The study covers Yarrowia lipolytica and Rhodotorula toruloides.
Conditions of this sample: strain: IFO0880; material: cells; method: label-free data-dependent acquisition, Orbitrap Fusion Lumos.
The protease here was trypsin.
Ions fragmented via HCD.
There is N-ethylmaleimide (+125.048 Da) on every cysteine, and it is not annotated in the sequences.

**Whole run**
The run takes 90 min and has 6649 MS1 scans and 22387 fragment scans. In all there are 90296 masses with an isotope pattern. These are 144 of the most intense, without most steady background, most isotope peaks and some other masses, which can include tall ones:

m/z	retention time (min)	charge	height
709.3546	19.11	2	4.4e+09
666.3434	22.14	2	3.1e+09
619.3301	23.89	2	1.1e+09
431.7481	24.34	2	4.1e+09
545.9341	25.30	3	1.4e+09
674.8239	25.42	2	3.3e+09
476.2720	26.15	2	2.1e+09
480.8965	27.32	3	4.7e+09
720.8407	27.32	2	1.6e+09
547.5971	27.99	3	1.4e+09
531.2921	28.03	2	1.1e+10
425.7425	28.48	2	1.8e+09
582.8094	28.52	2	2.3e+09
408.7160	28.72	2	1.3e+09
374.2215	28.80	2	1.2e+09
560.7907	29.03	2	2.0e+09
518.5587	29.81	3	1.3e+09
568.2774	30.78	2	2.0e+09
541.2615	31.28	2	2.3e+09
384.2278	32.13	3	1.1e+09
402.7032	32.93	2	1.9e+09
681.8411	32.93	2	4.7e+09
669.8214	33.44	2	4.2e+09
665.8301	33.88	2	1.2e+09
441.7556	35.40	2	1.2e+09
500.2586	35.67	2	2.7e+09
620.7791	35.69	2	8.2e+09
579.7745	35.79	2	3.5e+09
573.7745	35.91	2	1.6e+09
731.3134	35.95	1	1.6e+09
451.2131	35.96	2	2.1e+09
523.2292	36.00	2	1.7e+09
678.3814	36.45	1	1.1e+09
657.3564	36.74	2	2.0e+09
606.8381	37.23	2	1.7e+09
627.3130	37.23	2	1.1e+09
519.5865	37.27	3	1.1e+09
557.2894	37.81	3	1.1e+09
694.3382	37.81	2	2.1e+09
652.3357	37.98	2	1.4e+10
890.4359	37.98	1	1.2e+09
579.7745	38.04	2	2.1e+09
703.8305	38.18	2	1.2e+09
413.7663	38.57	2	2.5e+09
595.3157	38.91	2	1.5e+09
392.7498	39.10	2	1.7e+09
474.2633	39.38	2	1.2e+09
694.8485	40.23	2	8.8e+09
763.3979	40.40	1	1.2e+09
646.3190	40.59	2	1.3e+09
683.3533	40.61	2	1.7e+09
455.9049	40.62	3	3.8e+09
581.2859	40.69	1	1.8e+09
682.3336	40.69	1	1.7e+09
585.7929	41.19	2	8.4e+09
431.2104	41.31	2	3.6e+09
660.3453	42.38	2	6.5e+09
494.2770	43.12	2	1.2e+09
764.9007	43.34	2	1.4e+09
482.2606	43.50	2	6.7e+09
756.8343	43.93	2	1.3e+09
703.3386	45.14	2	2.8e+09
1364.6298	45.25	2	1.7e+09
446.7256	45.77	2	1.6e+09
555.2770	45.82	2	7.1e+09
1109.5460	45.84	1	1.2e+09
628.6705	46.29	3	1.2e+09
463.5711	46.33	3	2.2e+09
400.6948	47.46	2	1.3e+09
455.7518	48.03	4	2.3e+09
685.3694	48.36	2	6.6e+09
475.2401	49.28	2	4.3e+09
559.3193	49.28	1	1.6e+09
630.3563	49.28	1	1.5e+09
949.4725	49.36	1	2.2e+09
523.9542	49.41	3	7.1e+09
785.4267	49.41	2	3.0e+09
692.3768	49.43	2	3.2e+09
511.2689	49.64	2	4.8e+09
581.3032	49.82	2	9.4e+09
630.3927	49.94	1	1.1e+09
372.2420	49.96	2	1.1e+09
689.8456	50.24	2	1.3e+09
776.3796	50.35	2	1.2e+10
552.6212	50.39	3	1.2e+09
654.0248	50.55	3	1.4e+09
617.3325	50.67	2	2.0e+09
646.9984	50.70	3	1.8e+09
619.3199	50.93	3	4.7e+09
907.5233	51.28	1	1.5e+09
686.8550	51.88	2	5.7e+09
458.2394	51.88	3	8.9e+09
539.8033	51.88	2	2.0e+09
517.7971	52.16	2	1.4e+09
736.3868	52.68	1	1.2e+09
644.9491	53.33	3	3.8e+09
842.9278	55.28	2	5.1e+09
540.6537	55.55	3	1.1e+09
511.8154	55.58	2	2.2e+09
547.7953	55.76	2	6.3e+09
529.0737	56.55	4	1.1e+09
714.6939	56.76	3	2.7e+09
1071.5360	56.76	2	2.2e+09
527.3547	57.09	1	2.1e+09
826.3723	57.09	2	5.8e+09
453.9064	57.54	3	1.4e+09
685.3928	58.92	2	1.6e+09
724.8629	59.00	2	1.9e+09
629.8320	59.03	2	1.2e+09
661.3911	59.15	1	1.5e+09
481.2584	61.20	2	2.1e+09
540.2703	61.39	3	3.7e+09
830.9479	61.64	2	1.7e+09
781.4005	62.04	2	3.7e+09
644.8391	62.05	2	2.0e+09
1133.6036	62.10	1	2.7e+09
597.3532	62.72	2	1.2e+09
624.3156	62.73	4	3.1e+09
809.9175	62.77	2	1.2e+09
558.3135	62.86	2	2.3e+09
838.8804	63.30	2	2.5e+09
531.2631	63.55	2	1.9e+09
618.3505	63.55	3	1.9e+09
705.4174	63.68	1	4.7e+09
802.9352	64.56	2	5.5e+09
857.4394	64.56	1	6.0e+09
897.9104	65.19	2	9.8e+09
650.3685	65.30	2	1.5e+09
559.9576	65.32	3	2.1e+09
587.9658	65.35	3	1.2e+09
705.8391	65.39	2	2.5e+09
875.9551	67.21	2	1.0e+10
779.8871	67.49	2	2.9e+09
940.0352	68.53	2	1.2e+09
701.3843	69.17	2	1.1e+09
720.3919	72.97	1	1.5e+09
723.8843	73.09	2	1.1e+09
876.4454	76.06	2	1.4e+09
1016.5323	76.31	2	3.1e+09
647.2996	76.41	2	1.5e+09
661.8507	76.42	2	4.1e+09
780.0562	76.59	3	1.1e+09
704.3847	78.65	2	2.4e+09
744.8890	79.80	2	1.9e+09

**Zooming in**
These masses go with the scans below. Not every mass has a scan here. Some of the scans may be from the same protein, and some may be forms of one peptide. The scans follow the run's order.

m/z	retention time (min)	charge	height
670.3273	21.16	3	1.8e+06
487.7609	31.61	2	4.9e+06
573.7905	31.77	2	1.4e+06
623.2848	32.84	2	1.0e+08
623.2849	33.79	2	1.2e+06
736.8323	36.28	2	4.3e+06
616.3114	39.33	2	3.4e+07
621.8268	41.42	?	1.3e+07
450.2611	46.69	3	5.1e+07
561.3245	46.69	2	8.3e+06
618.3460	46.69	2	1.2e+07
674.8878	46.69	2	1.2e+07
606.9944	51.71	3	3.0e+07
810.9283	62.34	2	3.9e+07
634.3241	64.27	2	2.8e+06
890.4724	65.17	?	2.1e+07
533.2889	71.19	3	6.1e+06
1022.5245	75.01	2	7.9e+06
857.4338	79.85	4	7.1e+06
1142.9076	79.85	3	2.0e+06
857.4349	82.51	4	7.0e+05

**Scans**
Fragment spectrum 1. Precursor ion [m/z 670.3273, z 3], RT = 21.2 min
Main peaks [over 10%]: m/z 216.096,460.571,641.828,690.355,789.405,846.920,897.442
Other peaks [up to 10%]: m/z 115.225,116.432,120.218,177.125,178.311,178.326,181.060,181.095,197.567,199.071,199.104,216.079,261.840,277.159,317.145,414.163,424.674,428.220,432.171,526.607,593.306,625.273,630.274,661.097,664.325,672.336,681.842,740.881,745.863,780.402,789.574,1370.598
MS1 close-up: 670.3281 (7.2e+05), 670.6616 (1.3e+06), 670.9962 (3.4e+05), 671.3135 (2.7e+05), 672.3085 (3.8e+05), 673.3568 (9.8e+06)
Peak annotations:
y11^2 593.306
y12^2 +P 641.828
y13^2 +P 690.355
y14^2 +T 740.881
y15^2 +P 789.405
y16^2 +D 846.920
y17^2 +T 897.442
b2 +SQ 216.096
b3 +T 317.145
b4 +D 432.171
b6 +PT 630.274
y13-NH3^2 681.842
y15-H2O^2 780.402
b2-NH3 199.071
b4-H2O 414.163
precursor-H2O^3 664.325
Suggested sequence: SQTDPTPPPPSNSRPSTSR
Conf.: very likely

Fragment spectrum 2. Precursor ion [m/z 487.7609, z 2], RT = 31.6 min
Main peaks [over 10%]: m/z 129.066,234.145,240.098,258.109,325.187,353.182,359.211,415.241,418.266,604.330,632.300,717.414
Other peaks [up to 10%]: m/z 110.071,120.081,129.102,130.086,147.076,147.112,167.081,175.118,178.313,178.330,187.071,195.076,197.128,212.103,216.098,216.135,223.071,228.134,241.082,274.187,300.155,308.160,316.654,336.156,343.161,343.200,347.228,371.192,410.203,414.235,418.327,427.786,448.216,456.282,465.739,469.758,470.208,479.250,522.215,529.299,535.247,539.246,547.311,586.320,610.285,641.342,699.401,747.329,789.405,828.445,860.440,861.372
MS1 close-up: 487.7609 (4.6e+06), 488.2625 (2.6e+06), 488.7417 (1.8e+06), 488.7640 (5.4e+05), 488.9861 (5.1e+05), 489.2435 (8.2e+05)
Peak annotations:
y1 +K 147.112
y2 +S 234.145
y3 +L 347.228
y4 +A 418.266
y5 +E 547.311
y6 +G 604.330
y7 +I 717.414
y7^2 359.211
b2 +EQ 258.109
b3 +I 371.192
y1-H2O 129.102
y1-NH3 130.086
y2-H2O 216.135
y5-H2O 529.299
y6-H2O 586.320
y7-H2O 699.401
y8-NH3 828.445
y8-H2O^2 414.235
b2-H2O 240.098
b2-NH3 241.082
b3-H2O 353.182
b4-H2O 410.203
b5-H2O 539.246
b6-H2O 610.285
a3 343.200
precursor-NH3^2 479.250
internal GE 187.071
internal IGE 300.155
Suggested sequence: EQIGEALSK
Conf.: near certain

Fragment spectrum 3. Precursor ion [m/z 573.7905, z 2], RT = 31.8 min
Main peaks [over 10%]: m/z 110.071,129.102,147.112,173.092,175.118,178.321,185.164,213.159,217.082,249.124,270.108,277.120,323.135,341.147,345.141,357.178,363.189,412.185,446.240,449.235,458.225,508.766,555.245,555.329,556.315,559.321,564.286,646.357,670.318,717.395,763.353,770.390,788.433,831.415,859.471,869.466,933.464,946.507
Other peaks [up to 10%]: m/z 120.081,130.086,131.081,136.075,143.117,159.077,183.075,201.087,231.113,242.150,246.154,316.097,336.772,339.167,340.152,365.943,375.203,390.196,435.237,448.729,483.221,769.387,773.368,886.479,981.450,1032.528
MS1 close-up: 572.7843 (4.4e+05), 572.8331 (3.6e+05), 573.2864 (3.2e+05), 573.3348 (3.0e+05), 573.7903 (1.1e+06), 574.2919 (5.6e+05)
Peak annotations:
y1 +R 175.118
y2 +A 246.154
y3 +E 375.203
y4 +A 446.240
y5 +L 559.321
y6 +S 646.357
y7 +A 717.395
y8 +A 788.433
y9 +A 859.471
y10 +S 946.507
b2 +EA 201.087
b2-H2O 183.075
b3-H2O 270.108
b4-H2O 341.147
b5-H2O 412.185
b6-H2O 483.221
a2 173.092
Suggested sequence: EASAAASLAEAR
Conf.: near certain

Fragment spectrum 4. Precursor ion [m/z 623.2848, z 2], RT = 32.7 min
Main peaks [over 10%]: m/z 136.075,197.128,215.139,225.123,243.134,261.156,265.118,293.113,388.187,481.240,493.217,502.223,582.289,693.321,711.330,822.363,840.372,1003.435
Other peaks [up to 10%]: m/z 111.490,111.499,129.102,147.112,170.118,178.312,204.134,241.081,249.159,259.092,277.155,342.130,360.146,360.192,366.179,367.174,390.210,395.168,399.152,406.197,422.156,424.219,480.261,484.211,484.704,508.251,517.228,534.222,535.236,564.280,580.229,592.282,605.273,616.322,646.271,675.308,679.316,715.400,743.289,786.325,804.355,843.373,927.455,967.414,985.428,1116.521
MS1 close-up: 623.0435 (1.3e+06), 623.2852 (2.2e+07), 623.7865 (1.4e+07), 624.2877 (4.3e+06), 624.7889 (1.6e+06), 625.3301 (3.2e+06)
Peak annotations:
y1 +K 147.112
y2 +G 204.134
y3 +G 261.156
y4 +Y 424.219
y5 +G 481.240
y6 +T 582.289
y7 +E 711.330
y8 +E 840.372
y9 +Y 1003.435
y9^2 502.223
y10 +L 1116.521
b2 +EL 243.134
b3 +Y 406.197
b4 +E 535.236
y1-H2O 129.102
y6-H2O 564.280
y7-H2O 693.321
y9-H2O^2 493.217
b2-H2O 225.123
b3-H2O 388.187
b4-H2O 517.228
b5-H2O 646.271
a2 215.139
internal EE-H2O 241.081
internal LY-CO 249.159
internal EE 259.092
internal YE-CO 265.118
internal LY 277.155
internal YE 293.113
internal YEE 422.156
Imm-Y 136.075
Suggested sequence: ELYEETGYGGK
Conf.: near certain

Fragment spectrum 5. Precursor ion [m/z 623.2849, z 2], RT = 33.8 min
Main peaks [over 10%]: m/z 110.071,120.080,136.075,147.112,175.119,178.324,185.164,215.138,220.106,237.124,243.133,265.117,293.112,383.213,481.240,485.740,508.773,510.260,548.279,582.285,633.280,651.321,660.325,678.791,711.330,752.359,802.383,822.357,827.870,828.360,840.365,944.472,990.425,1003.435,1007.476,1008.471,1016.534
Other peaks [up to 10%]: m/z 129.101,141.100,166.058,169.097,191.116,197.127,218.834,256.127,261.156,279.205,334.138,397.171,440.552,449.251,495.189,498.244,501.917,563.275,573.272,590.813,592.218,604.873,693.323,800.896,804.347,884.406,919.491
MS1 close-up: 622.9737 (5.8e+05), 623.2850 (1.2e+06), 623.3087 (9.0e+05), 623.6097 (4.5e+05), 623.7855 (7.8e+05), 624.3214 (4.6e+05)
The same precursor as scan 4. Recurring here: that scan's b2, y1, y3, y5, y6, y7, y8 and y9.
Peak annotations:
y1 +K 147.112
y3 +GG 261.156
y5 +GY 481.240
y6 +T 582.285
y7 +E 711.330
y8 +E 840.365
y9 +Y 1003.435
b2 +EL 243.133
b7 822.357
y1-H2O 129.101
y7-H2O 693.323
b7-H2O 804.347
a2 215.138
Imm-Y 136.075
Suggested sequence: ELYEETGYGGK
Conf.: near certain

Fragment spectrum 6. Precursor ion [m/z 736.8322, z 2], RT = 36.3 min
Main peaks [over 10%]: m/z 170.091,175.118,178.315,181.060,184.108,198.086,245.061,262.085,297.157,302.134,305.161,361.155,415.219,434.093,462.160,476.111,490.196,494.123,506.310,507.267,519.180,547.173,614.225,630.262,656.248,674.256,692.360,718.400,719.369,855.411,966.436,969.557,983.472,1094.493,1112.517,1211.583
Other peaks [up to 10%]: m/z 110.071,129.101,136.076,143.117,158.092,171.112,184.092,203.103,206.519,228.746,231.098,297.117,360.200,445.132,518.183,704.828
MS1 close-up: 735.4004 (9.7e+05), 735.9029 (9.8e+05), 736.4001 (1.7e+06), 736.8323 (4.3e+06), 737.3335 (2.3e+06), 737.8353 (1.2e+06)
Peak annotations:
y1 +R 175.118
y3 +AN 360.200
y4 +F 507.267
y7 +YGQ 855.411
y8 +Q 983.472
y9 +E 1112.517
y10 +V 1211.583
b2 +NM(ox) 262.085
b3 +V 361.155
b4 +E 490.196
y1-NH3 158.092
y8-NH3 966.436
y9-H2O 1094.493
b2-CH4SO 198.086
b2-NH3 245.061
b3-CH4SO 297.157
Imm-Y 136.076
Suggested sequence: NM(ox)VEQYGQFANR
Conf.: near certain

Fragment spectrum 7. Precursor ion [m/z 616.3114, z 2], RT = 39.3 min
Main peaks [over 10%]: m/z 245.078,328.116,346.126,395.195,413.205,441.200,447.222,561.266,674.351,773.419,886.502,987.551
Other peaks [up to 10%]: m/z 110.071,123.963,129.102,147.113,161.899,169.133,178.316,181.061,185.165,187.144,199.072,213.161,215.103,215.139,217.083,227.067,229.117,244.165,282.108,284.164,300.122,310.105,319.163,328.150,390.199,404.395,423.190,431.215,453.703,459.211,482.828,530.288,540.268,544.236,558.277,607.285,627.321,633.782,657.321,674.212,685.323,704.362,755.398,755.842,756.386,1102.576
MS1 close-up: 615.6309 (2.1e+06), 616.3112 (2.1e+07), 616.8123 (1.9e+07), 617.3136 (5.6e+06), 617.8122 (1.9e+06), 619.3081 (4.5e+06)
Peak annotations:
y1 +K 147.113
y3 +GD 319.163
y4 +A 390.199
y5 +G 447.222
y6 +N 561.266
y7 +L 674.351
y8 +V 773.419
y9 +I 886.502
y10 +T 987.551
y11 +D 1102.576
b2 +ED 245.078
b3 +T 346.126
b4 +I 459.211
b5 +V 558.277
y1-H2O 129.102
y6-NH3 544.236
y7-NH3 657.321
y8-NH3 756.386
b2-H2O 227.067
b3-H2O 328.116
b4-H2O 441.200
b5-H2O 540.268
a2 217.083
a4 431.215
a5 530.288
internal IV-CO 185.165
internal TI-CO 187.144
internal IV 213.161
internal TI 215.139
Suggested sequence: EDTIVLNGAGDK
Conf.: near certain

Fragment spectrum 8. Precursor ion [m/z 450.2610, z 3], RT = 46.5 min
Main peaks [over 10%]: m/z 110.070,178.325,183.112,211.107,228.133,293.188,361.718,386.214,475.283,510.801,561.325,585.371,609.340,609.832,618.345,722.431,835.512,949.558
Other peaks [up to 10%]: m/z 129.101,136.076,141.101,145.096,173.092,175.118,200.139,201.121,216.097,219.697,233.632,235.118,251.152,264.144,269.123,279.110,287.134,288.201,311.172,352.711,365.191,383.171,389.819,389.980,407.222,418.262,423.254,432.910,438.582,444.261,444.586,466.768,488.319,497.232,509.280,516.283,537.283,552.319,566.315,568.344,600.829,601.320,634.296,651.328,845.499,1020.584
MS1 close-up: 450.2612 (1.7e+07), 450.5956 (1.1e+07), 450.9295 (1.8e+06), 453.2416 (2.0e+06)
Peak annotations:
y1 +R 175.118
y2 +L 288.201
y4 +SI 488.319
y5 +P 585.371
y5^2 293.188
y6 +H 722.431
y6^2 361.718
y7 +I 835.512
y7^2 418.262
y8 +N 949.558
y8^2 475.283
y9 +A 1020.584
y9^2 510.801
y10^2 +T 561.325
y11^2 +N 618.345
b2 +LN 228.133
y5-NH3 568.344
y6-H2O^2 352.711
y8-NH3^2 466.768
y10-H2O^2 552.319
y11-NH3^2 609.832
b2-NH3 211.107
b3-H2O 311.172
b5-NH3 497.232
b6-H2O 609.340
a2 200.139
precursor-H2O^3 444.261
precursor-NH3^3 444.586
internal TA-CO 145.096
internal TA 173.092
internal SI-H2O 183.112
internal SI 201.121
internal NT 216.097
internal HP 235.118
internal IH 251.152
internal NTA-H2O 269.123
internal NTA 287.134
internal NIH 365.191
Imm-H 110.070
Suggested sequence: LNTANIHPSILR
Conf.: near certain

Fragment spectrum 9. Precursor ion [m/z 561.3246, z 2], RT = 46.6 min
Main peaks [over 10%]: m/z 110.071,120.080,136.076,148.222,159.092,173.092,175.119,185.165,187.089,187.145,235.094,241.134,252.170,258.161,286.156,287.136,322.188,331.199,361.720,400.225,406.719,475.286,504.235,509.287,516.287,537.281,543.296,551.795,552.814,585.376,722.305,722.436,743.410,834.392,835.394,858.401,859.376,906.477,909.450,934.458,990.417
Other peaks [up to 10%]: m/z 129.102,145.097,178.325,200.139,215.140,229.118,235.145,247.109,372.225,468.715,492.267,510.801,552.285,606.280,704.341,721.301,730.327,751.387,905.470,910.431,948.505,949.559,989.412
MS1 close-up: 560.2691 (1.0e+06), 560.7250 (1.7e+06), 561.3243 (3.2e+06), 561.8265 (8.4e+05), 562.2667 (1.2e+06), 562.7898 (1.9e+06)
Relative to scan 8, the neutral mass is about 227.13 Da lighter. The two peak together, so the shorter may have broken off the longer in the ion source. The peaks in common include that scan's y1, y5, y6, y6^2, y8, y8^2 and y9^2.
Peak annotations:
y1 +R 175.119
y5 585.376
y6 +H 722.436
y6^2 361.720
y8 +NI 949.559
y8^2 475.286
y9^2 +A 510.801
b2 +TA 173.092
b3 +N 287.136
b4 +I 400.225
b5 +H 537.281
b7-NH3 704.341
a2 145.097
a4 372.225
a5 509.287
precursor-NH3^2 552.814
Imm-H 110.071
Suggested sequence: TANIHPSILR
Conf.: near certain

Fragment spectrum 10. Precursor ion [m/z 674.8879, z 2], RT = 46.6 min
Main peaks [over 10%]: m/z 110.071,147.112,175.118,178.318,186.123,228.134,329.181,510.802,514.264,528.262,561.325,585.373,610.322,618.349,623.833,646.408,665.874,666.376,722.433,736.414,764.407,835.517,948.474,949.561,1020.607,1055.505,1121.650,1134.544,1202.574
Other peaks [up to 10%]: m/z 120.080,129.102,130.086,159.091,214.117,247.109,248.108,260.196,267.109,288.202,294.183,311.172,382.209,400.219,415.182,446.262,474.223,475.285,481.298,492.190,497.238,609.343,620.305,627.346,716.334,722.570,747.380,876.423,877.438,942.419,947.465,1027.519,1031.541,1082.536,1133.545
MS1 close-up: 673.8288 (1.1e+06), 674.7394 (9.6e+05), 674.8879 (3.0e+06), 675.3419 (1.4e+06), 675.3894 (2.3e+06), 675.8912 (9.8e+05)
The same neutral mass as scan 8, in a different charge state and at about the same time. Shared peaks include scan 8's y6, y7, y8, y8^2, y9, y9^2, y10^2 and y11^2.
Peak annotations:
y1 +R 175.118
y2 +L 288.202
y5 +PSI 585.373
y6 +H 722.433
y7 +I 835.517
y8 +N 949.561
y8^2 475.285
y9 +A 1020.607
y9^2 510.802
y10 +T 1121.650
y10^2 561.325
y11^2 +N 618.349
b2 +LN 228.134
b3 +T 329.181
b4 +A 400.219
b5 +N 514.264
b6 +I 627.346
b7 +H 764.407
b3-H2O 311.172
b4-H2O 382.209
b5-NH3 497.238
b6-H2O 609.343
b6-NH3 610.322
b7-NH3 747.380
a7 736.414
precursor-H2O^2 665.874
precursor-NH3^2 666.376
Imm-H 110.071
Suggested sequence: LNTANIHPSILR
Conf.: near certain

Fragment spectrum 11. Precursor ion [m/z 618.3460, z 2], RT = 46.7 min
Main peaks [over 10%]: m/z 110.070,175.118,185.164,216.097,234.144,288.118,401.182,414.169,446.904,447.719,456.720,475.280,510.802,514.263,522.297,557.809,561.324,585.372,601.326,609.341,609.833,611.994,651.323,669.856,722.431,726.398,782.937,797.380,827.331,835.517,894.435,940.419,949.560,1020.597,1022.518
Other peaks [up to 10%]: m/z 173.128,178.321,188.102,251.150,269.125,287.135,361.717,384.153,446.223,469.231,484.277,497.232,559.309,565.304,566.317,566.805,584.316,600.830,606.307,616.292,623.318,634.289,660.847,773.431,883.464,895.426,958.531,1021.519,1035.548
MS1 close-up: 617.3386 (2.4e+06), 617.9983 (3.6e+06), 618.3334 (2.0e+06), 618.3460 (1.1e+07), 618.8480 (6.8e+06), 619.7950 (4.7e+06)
Compared with scan 8, this peptide measures about 113.08 Da lighter. The two peak together, so the shorter may have broken off the longer in the ion source. Recurring here: scan 8's y6, y6^2, y7, y8, y8^2, y9, y9^2 and y10^2.
Peak annotations:
y1 +R 175.118
y5 585.372
y6 +H 722.431
y6^2 361.717
y7 +I 835.517
y8 +N 949.560
y8^2 475.280
y9 +A 1020.597
y9^2 510.802
y10^2 +T 561.324
b2 +NT 216.097
b3 +A 287.135
b4 +N 401.182
b5 +I 514.263
b6 +H 651.323
b3-H2O 269.125
b4-NH3 384.153
b5-NH3 497.232
b6-NH3 634.289
a2 188.102
precursor-H2O^2 609.341
precursor-NH3^2 609.833
internal IH 251.150
Imm-H 110.070
Suggested sequence: NTANIHPSILR
Conf.: near certain

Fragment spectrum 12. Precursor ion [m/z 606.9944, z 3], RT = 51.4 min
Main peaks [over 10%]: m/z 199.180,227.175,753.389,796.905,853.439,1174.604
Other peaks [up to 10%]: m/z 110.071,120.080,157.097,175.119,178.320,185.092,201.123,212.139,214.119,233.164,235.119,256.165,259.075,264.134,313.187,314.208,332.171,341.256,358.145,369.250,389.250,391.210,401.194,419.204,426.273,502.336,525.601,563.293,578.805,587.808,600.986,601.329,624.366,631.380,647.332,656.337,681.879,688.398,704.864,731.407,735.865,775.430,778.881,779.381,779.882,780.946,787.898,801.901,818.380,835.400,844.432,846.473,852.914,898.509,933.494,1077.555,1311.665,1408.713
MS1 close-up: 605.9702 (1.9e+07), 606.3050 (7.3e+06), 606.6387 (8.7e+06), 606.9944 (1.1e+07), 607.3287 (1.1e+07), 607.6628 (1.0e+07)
Peak annotations:
y1 +R 175.119
y3 +TI 389.250
y4 +L 502.336
y5 +E 631.380
y6 +G 688.398
y7 +S 775.430
y8 +A 846.473
y9 +S 933.494
y11 +GS 1077.555
y12 +P 1174.604
y12^2 587.808
y13 +H 1311.665
y13^2 656.337
y14 +P 1408.713
y14^2 704.864
y15^2 +P 753.389
y16^2 +S 796.905
y17^2 +L 853.439
b2 +LL 227.175
b3 +S 314.208
y12-H2O^2 578.805
y13-H2O^2 647.332
y16-H2O^2 787.898
a2 199.180
precursor-H2O^3 600.986
internal SP-CO 157.097
internal SP 185.092
internal LS 201.123
internal PH 235.119
internal PPH 332.171
internal SPPH 419.204
Imm-H 110.071
Suggested sequence: LLSPPHPGSSASGELTIR
Conf.: near certain

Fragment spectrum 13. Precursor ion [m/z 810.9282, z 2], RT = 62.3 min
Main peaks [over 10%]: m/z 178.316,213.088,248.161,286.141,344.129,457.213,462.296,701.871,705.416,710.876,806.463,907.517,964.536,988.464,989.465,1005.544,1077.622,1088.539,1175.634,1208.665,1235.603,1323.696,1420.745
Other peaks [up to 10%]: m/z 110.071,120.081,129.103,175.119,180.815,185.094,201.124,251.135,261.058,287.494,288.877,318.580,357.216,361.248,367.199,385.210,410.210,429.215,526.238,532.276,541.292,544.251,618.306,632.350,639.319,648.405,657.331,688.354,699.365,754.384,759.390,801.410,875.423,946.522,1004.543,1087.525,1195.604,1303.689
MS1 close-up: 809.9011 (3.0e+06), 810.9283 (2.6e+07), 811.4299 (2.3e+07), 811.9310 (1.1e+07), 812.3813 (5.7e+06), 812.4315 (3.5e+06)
Peak annotations:
y2 +TK 248.161
y3 +I 361.248
y4 +T 462.296
y6 +SV 648.405
y7 +G 705.416
y8 +T 806.463
y9 +T 907.517
y10 +G 964.536
y11 +L 1077.622
y12 +M 1208.665
y13 +D 1323.696
y14 +P 1420.745
y14^2 710.876
y15^2 +S 754.384
b2 +LS 201.124
b5 +PDM 544.251
b6 +L 657.331
y1-H2O 129.103
y10-H2O 946.522
y14-H2O^2 701.871
b5-H2O 526.238
b6-H2O 639.319
internal SP 185.094
internal PD 213.088
internal PDM 344.129
internal PDML 457.213
Suggested sequence: LSPDMLGTTGSVTITK
Conf.: near certain

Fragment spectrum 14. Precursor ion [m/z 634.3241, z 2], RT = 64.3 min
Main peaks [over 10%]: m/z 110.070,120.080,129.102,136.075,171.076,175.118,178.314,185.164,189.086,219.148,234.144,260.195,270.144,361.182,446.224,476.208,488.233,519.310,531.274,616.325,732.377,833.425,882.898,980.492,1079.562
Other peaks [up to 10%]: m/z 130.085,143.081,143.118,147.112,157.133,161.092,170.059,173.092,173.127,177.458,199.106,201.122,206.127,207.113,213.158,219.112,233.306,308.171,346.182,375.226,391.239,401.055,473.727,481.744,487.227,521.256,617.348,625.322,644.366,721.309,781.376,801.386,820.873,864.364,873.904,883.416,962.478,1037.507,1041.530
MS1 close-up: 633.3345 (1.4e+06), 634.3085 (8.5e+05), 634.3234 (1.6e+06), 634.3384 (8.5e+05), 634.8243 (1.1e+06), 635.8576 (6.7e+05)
Peak annotations:
y1 +K 147.112
y2 +I 260.195
y3 +D 375.226
y5 +EL 617.348
y6 +D 732.377
y7 +T 833.425
y8 +F 980.492
y9 +V 1079.562
b2 +ST 189.086
y1-H2O 129.102
y1-NH3 130.085
y8-H2O 962.478
y8-H2O^2 481.744
y9-H2O^2 531.274
b2-H2O 171.076
b3-H2O 270.144
a2 161.092
precursor-H2O^2 625.322
internal TV-CO 173.127
internal TV 201.122
Imm-F 120.080
Suggested sequence: STVFTDELDIK
Conf.: near certain

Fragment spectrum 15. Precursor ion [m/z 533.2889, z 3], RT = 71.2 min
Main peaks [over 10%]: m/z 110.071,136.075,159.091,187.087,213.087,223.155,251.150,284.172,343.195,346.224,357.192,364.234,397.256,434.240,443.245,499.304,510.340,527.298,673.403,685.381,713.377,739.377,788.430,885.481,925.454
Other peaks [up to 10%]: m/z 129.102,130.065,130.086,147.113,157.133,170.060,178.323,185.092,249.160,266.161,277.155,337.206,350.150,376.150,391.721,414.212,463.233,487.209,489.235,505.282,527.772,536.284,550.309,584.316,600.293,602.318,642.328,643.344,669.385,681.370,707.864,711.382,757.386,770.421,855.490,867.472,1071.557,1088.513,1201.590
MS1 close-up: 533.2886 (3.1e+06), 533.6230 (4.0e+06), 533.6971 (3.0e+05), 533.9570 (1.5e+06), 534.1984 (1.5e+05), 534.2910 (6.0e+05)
Peak annotations:
y1 +K 147.113
y2 +H 284.172
y3 +I 397.256
y4 +L 510.340
y5 +Y 673.403
y5^2 337.206
y6 +D 788.430
y7 +P 885.481
y7^2 443.245
y8 +W 1071.557
y8^2 536.284
b2 +HL 251.150
b3 +I 364.234
b4 +Y 527.298
b5 +W 713.377
b5^2 357.192
b7 +PD 925.454
b7^2 463.233
b8 +Y 1088.513
y1-H2O 129.102
y1-NH3 130.086
y2-H2O 266.161
y6-H2O 770.421
y7-H2O 867.472
y7-H2O^2 434.240
y8-NH3^2 527.772
b3-H2O 346.224
a2 223.155
a4 499.304
a5 685.381
internal PD-CO 185.092
internal PD 213.087
internal IY-CO 249.160
internal IY 277.155
internal YW 350.150
internal PDY 376.150
internal PDYL 489.235
internal PDYLI 602.318
internal PDYLIH 739.377
Imm-H 110.071
Imm-Y 136.075
Imm-W 159.091
Suggested sequence: HLIYWPDYLIHK
Conf.: near certain

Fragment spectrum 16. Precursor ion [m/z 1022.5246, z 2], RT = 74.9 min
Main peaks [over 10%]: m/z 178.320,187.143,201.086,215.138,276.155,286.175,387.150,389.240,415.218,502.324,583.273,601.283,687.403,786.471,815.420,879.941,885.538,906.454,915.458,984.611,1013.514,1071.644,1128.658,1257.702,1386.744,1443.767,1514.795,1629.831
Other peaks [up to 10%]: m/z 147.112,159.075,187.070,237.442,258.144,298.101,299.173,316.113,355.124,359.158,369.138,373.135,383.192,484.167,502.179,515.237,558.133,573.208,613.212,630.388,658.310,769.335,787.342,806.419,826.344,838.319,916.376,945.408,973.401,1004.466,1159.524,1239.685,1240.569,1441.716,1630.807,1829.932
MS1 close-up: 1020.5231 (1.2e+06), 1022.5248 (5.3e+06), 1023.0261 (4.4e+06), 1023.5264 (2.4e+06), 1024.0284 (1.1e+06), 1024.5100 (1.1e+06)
Peak annotations:
y1 +K 147.112
y2 +E 276.155
y3 +L 389.240
y4 +L 502.324
y5 +Q 630.388
y6 +G 687.403
y7 +V 786.471
y8 +V 885.538
y9 +V 984.611
y10 +S 1071.644
y11 +G 1128.658
y12 +E 1257.702
y13 +E 1386.744
y14 +G 1443.767
y15 +A 1514.795
y16 +N(deam) 1629.831
y16^2 815.420
y17^2 +E 879.941
y18^2 +A 915.458
b2 +TI 215.138
b3 +A 286.175
b4 +E 415.218
b6 +N(deam)A 601.283
b7 +G 658.310
b8 +E 787.342
b10 +EG 973.401
y2-H2O 258.144
y12-H2O 1239.685
y16-H2O^2 806.419
y18-H2O^2 906.454
b6-H2O 583.273
b8-H2O 769.335
b13-H2O 1240.569
a2 187.143
a10 945.408
precursor-H2O^2 1013.514
internal N(deam)A-CO 159.075
internal N(deam)A 187.070
internal AE 201.086
internal AEN(deam)-H2O 298.101
internal GQL 299.173
internal AEN(deam) 316.113
internal EN(deam)AG 373.135
internal AEN(deam)A 387.150
Suggested sequence: TIAEN(deam)AGEEGSVVVGQLLEK
Conf.: near certain

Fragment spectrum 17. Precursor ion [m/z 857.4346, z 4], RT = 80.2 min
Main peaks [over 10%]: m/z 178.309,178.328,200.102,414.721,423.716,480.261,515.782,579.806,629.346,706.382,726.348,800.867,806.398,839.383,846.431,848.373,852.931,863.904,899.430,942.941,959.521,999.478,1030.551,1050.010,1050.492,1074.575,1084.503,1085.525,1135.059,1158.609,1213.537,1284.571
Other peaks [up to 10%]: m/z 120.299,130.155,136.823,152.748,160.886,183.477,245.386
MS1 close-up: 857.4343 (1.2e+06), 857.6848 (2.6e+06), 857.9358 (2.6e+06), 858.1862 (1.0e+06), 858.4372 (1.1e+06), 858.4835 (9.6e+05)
Peak annotations:
y10 1074.575
y15^2 806.398
y16^2 +N(deam) 863.904
y17^2 +A 899.430
y18^2 +S 942.941
y19^2 +I 999.478
y20^2 +T 1050.010
y21^2 +A 1085.525
y22^2 +V 1135.059
b8 846.431
b8^2 423.716
b9 +I 959.521
b9^2 480.261
b10 +A 1030.551
b10^2 515.782
b11 +Q 1158.609
b11^2 579.806
b12^2 +V 629.346
b8-H2O^2 414.721
b14-H2O^2 706.382
b21-NH3^2 1050.492
precursor-H2O^4 852.931
internal AQ 200.102
Suggested sequence: RAITTSSEIAQVATISAN(deam)GDEHVGNLIAQAMEK
Conf.: very likely

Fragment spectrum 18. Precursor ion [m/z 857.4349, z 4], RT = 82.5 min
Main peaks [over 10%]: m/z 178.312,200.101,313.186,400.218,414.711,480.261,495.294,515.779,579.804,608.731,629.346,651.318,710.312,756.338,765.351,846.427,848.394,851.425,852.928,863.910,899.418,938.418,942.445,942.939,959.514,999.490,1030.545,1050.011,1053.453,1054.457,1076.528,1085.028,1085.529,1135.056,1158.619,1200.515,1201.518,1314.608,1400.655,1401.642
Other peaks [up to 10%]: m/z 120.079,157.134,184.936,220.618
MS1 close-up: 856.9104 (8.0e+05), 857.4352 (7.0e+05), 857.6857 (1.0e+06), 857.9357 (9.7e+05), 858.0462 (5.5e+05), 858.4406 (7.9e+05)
The same precursor as scan 17, but 2 min later. Shared peaks include that scan's b12^2, y16^2, y17^2, y18^2, y19^2, y20^2, y21^2 and y22^2.
Peak annotations:
y16^2 863.910
y17^2 +A 899.418
y18^2 +S 942.939
y19^2 +I 999.490
y20^2 +T 1050.011
y21^2 +A 1085.529
y22^2 +V 1135.056
b8 846.427
b9 +I 959.514
b9^2 480.261
b10 +A 1030.545
b10^2 515.779
b11 +Q 1158.619
b11^2 579.804
b12^2 +V 629.346
y21-H2O^2 1076.528
b8-H2O^2 414.711
precursor-H2O^4 852.928
internal AQ 200.101
internal IAQ 313.186
internal QVAT 400.218
Suggested sequence: RAITTSSEIAQVATISAN(deam)GDEHVGNLIAQAMEK
Conf.: toss-up
Other possibilities: RAITTSSEIAQVATISANGDEHVGN(deam)LIAQAMEK (long shot); RAITTSSEIAQVATISANGDEHVGNLIAQ(deam)AMEK (long shot)
These differ only in where the modification sits.

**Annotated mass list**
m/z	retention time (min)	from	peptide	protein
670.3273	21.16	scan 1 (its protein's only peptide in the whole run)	SQTDPTPPPPSNSRPSTSR	DNA-(apurinic or apyrimidinic site) endonuclease (A0A0K3C6V8) (rests on one peptide)
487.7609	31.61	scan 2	EQIGEALSK	a variant or close relative of RHTO0S03e05864g1_1 (A0A061AM36)
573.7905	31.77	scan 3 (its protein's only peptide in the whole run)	EASAAASLAEAR	BY PROTMAP: gi|342320639|gb|EGU12578.1| Hob3p [Rhodotorula glutinis ATCC 204091] (A0A0K3C6I6) (rests on one peptide)
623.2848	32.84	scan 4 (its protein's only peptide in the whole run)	ELYEETGYGGK	BY PROTMAP: gi|342321355|gb|EGU13289.1| ADP-ribose pyrophosphatase [Rhodotorula glutinis ATCC 204091] (A0A0K3CKN4) (rests on one peptide)
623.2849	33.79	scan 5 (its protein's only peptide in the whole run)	ELYEETGYGGK	BY PROTMAP: gi|342321355|gb|EGU13289.1| ADP-ribose pyrophosphatase [Rhodotorula glutinis ATCC 204091] (A0A0K3CKN4) (rests on one peptide)
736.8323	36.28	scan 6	NM(ox)VEQYGQFANR	RHTO0S03e05864g1_1 (A0A061AM36)
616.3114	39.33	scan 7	EDTIVLNGAGDK	BY PROTMAP: gi|472586386|gb|EMS23914.1| protein of chaperonin Cpn60 family [Rhodosporidium toruloides NP11] gi|647397526|emb|CDR40603.1| RHTO0S05e05380g1_1 [Rhodosporidium toruloides] (A0A0K3CM67)
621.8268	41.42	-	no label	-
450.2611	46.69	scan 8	LNTANIHPSILR	Translation initiation factor eIF2B subunit delta (A0A2T0A500)
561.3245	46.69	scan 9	TANIHPSILR	Translation initiation factor eIF2B subunit delta (A0A2T0A500)
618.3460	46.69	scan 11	NTANIHPSILR	Translation initiation factor eIF2B subunit delta (A0A2T0A500)
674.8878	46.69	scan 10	LNTANIHPSILR	Translation initiation factor eIF2B subunit delta (A0A2T0A500)
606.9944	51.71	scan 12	LLSPPHPGSSASGELTIR	BY PROTMAP: gi|472587499|gb|EMS24995.1| mitochondrial protein [Rhodosporidium toruloides NP11] gi|647398548|emb|CDR42565.1| RHTO0S07e01288g1_1 [Rhodosporidium toruloides] (A0A0K3CNI4)
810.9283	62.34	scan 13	LSPDMLGTTGSVTITK	BY PROTMAP: gi|472586386|gb|EMS23914.1| protein of chaperonin Cpn60 family [Rhodosporidium toruloides NP11] gi|647397526|emb|CDR40603.1| RHTO0S05e05380g1_1 [Rhodosporidium toruloides] (A0A0K3CM67)
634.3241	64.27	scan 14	STVFTDELDIK	BY PROTMAP: gi|472586386|gb|EMS23914.1| protein of chaperonin Cpn60 family [Rhodosporidium toruloides NP11] gi|647397526|emb|CDR40603.1| RHTO0S05e05380g1_1 [Rhodosporidium toruloides] (A0A0K3CM67)
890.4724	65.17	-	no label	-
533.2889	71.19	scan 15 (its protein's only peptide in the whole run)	HLIYWPDYLIHK	Protein MAK16 (A0A0K3CS01) (rests on one peptide)
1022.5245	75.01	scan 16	TIAEN(deam)AGEEGSVVVGQLLEK	BY PROTMAP: gi|472586386|gb|EMS23914.1| protein of chaperonin Cpn60 family [Rhodosporidium toruloides NP11] gi|647397526|emb|CDR40603.1| RHTO0S05e05380g1_1 [Rhodosporidium toruloides] (A0A0K3CM67)
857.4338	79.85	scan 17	RAITTSSEIAQVATISAN(deam)GDEHVGNLIAQAMEK	BY PROTMAP: gi|472586386|gb|EMS23914.1| protein of chaperonin Cpn60 family [Rhodosporidium toruloides NP11] gi|647397526|emb|CDR40603.1| RHTO0S05e05380g1_1 [Rhodosporidium toruloides] (A0A0K3CM67)
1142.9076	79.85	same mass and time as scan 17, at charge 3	RAITTSSEIAQVATISAN(deam)GDEHVGNLIAQAMEK	BY PROTMAP: gi|472586386|gb|EMS23914.1| protein of chaperonin Cpn60 family [Rhodosporidium toruloides NP11] gi|647397526|emb|CDR40603.1| RHTO0S05e05380g1_1 [Rhodosporidium toruloides] (A0A0K3CM67)
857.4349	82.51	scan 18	RAITTSSEIAQVATISAN(deam)GDEHVGNLIAQAMEK (uncertain)	BY PROTMAP: gi|472586386|gb|EMS23914.1| protein of chaperonin Cpn60 family [Rhodosporidium toruloides NP11] gi|647397526|emb|CDR40603.1| RHTO0S05e05380g1_1 [Rhodosporidium toruloides] (A0A0K3CM67), if the peptide is right

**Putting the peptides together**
- Scans 2 and 6: 2 peptides of RHTO0S03e05864g1_1 (RHTO0S_03e05864g, A0A061AM36) or of its close relatives.
- Scans 7, 13, 14, 16 and 17: 5 peptides of BY PROTMAP: gi|472586386|gb|EMS23914.1| protein of chaperonin Cpn60 family [Rhodosporidium toruloides NP11] gi|647397526|emb|CDR40603.1| RHTO0S05e05380g1_1 [Rhodosporidium toruloides] (FGENESH: predicted gene_12.79, A0A0K3CM67). These scans cover residues 159-191, 321-331, 335-362 and 478-497 of its 575 residues. Scan 18 may belong here too.
- Scans 8, 9, 10 and 11: 3 peptides of Translation initiation factor eIF2B subunit delta (AAT19DRAFT_15840, A0A2T0A500). These scans cover residues 170-181 of its 445 residues.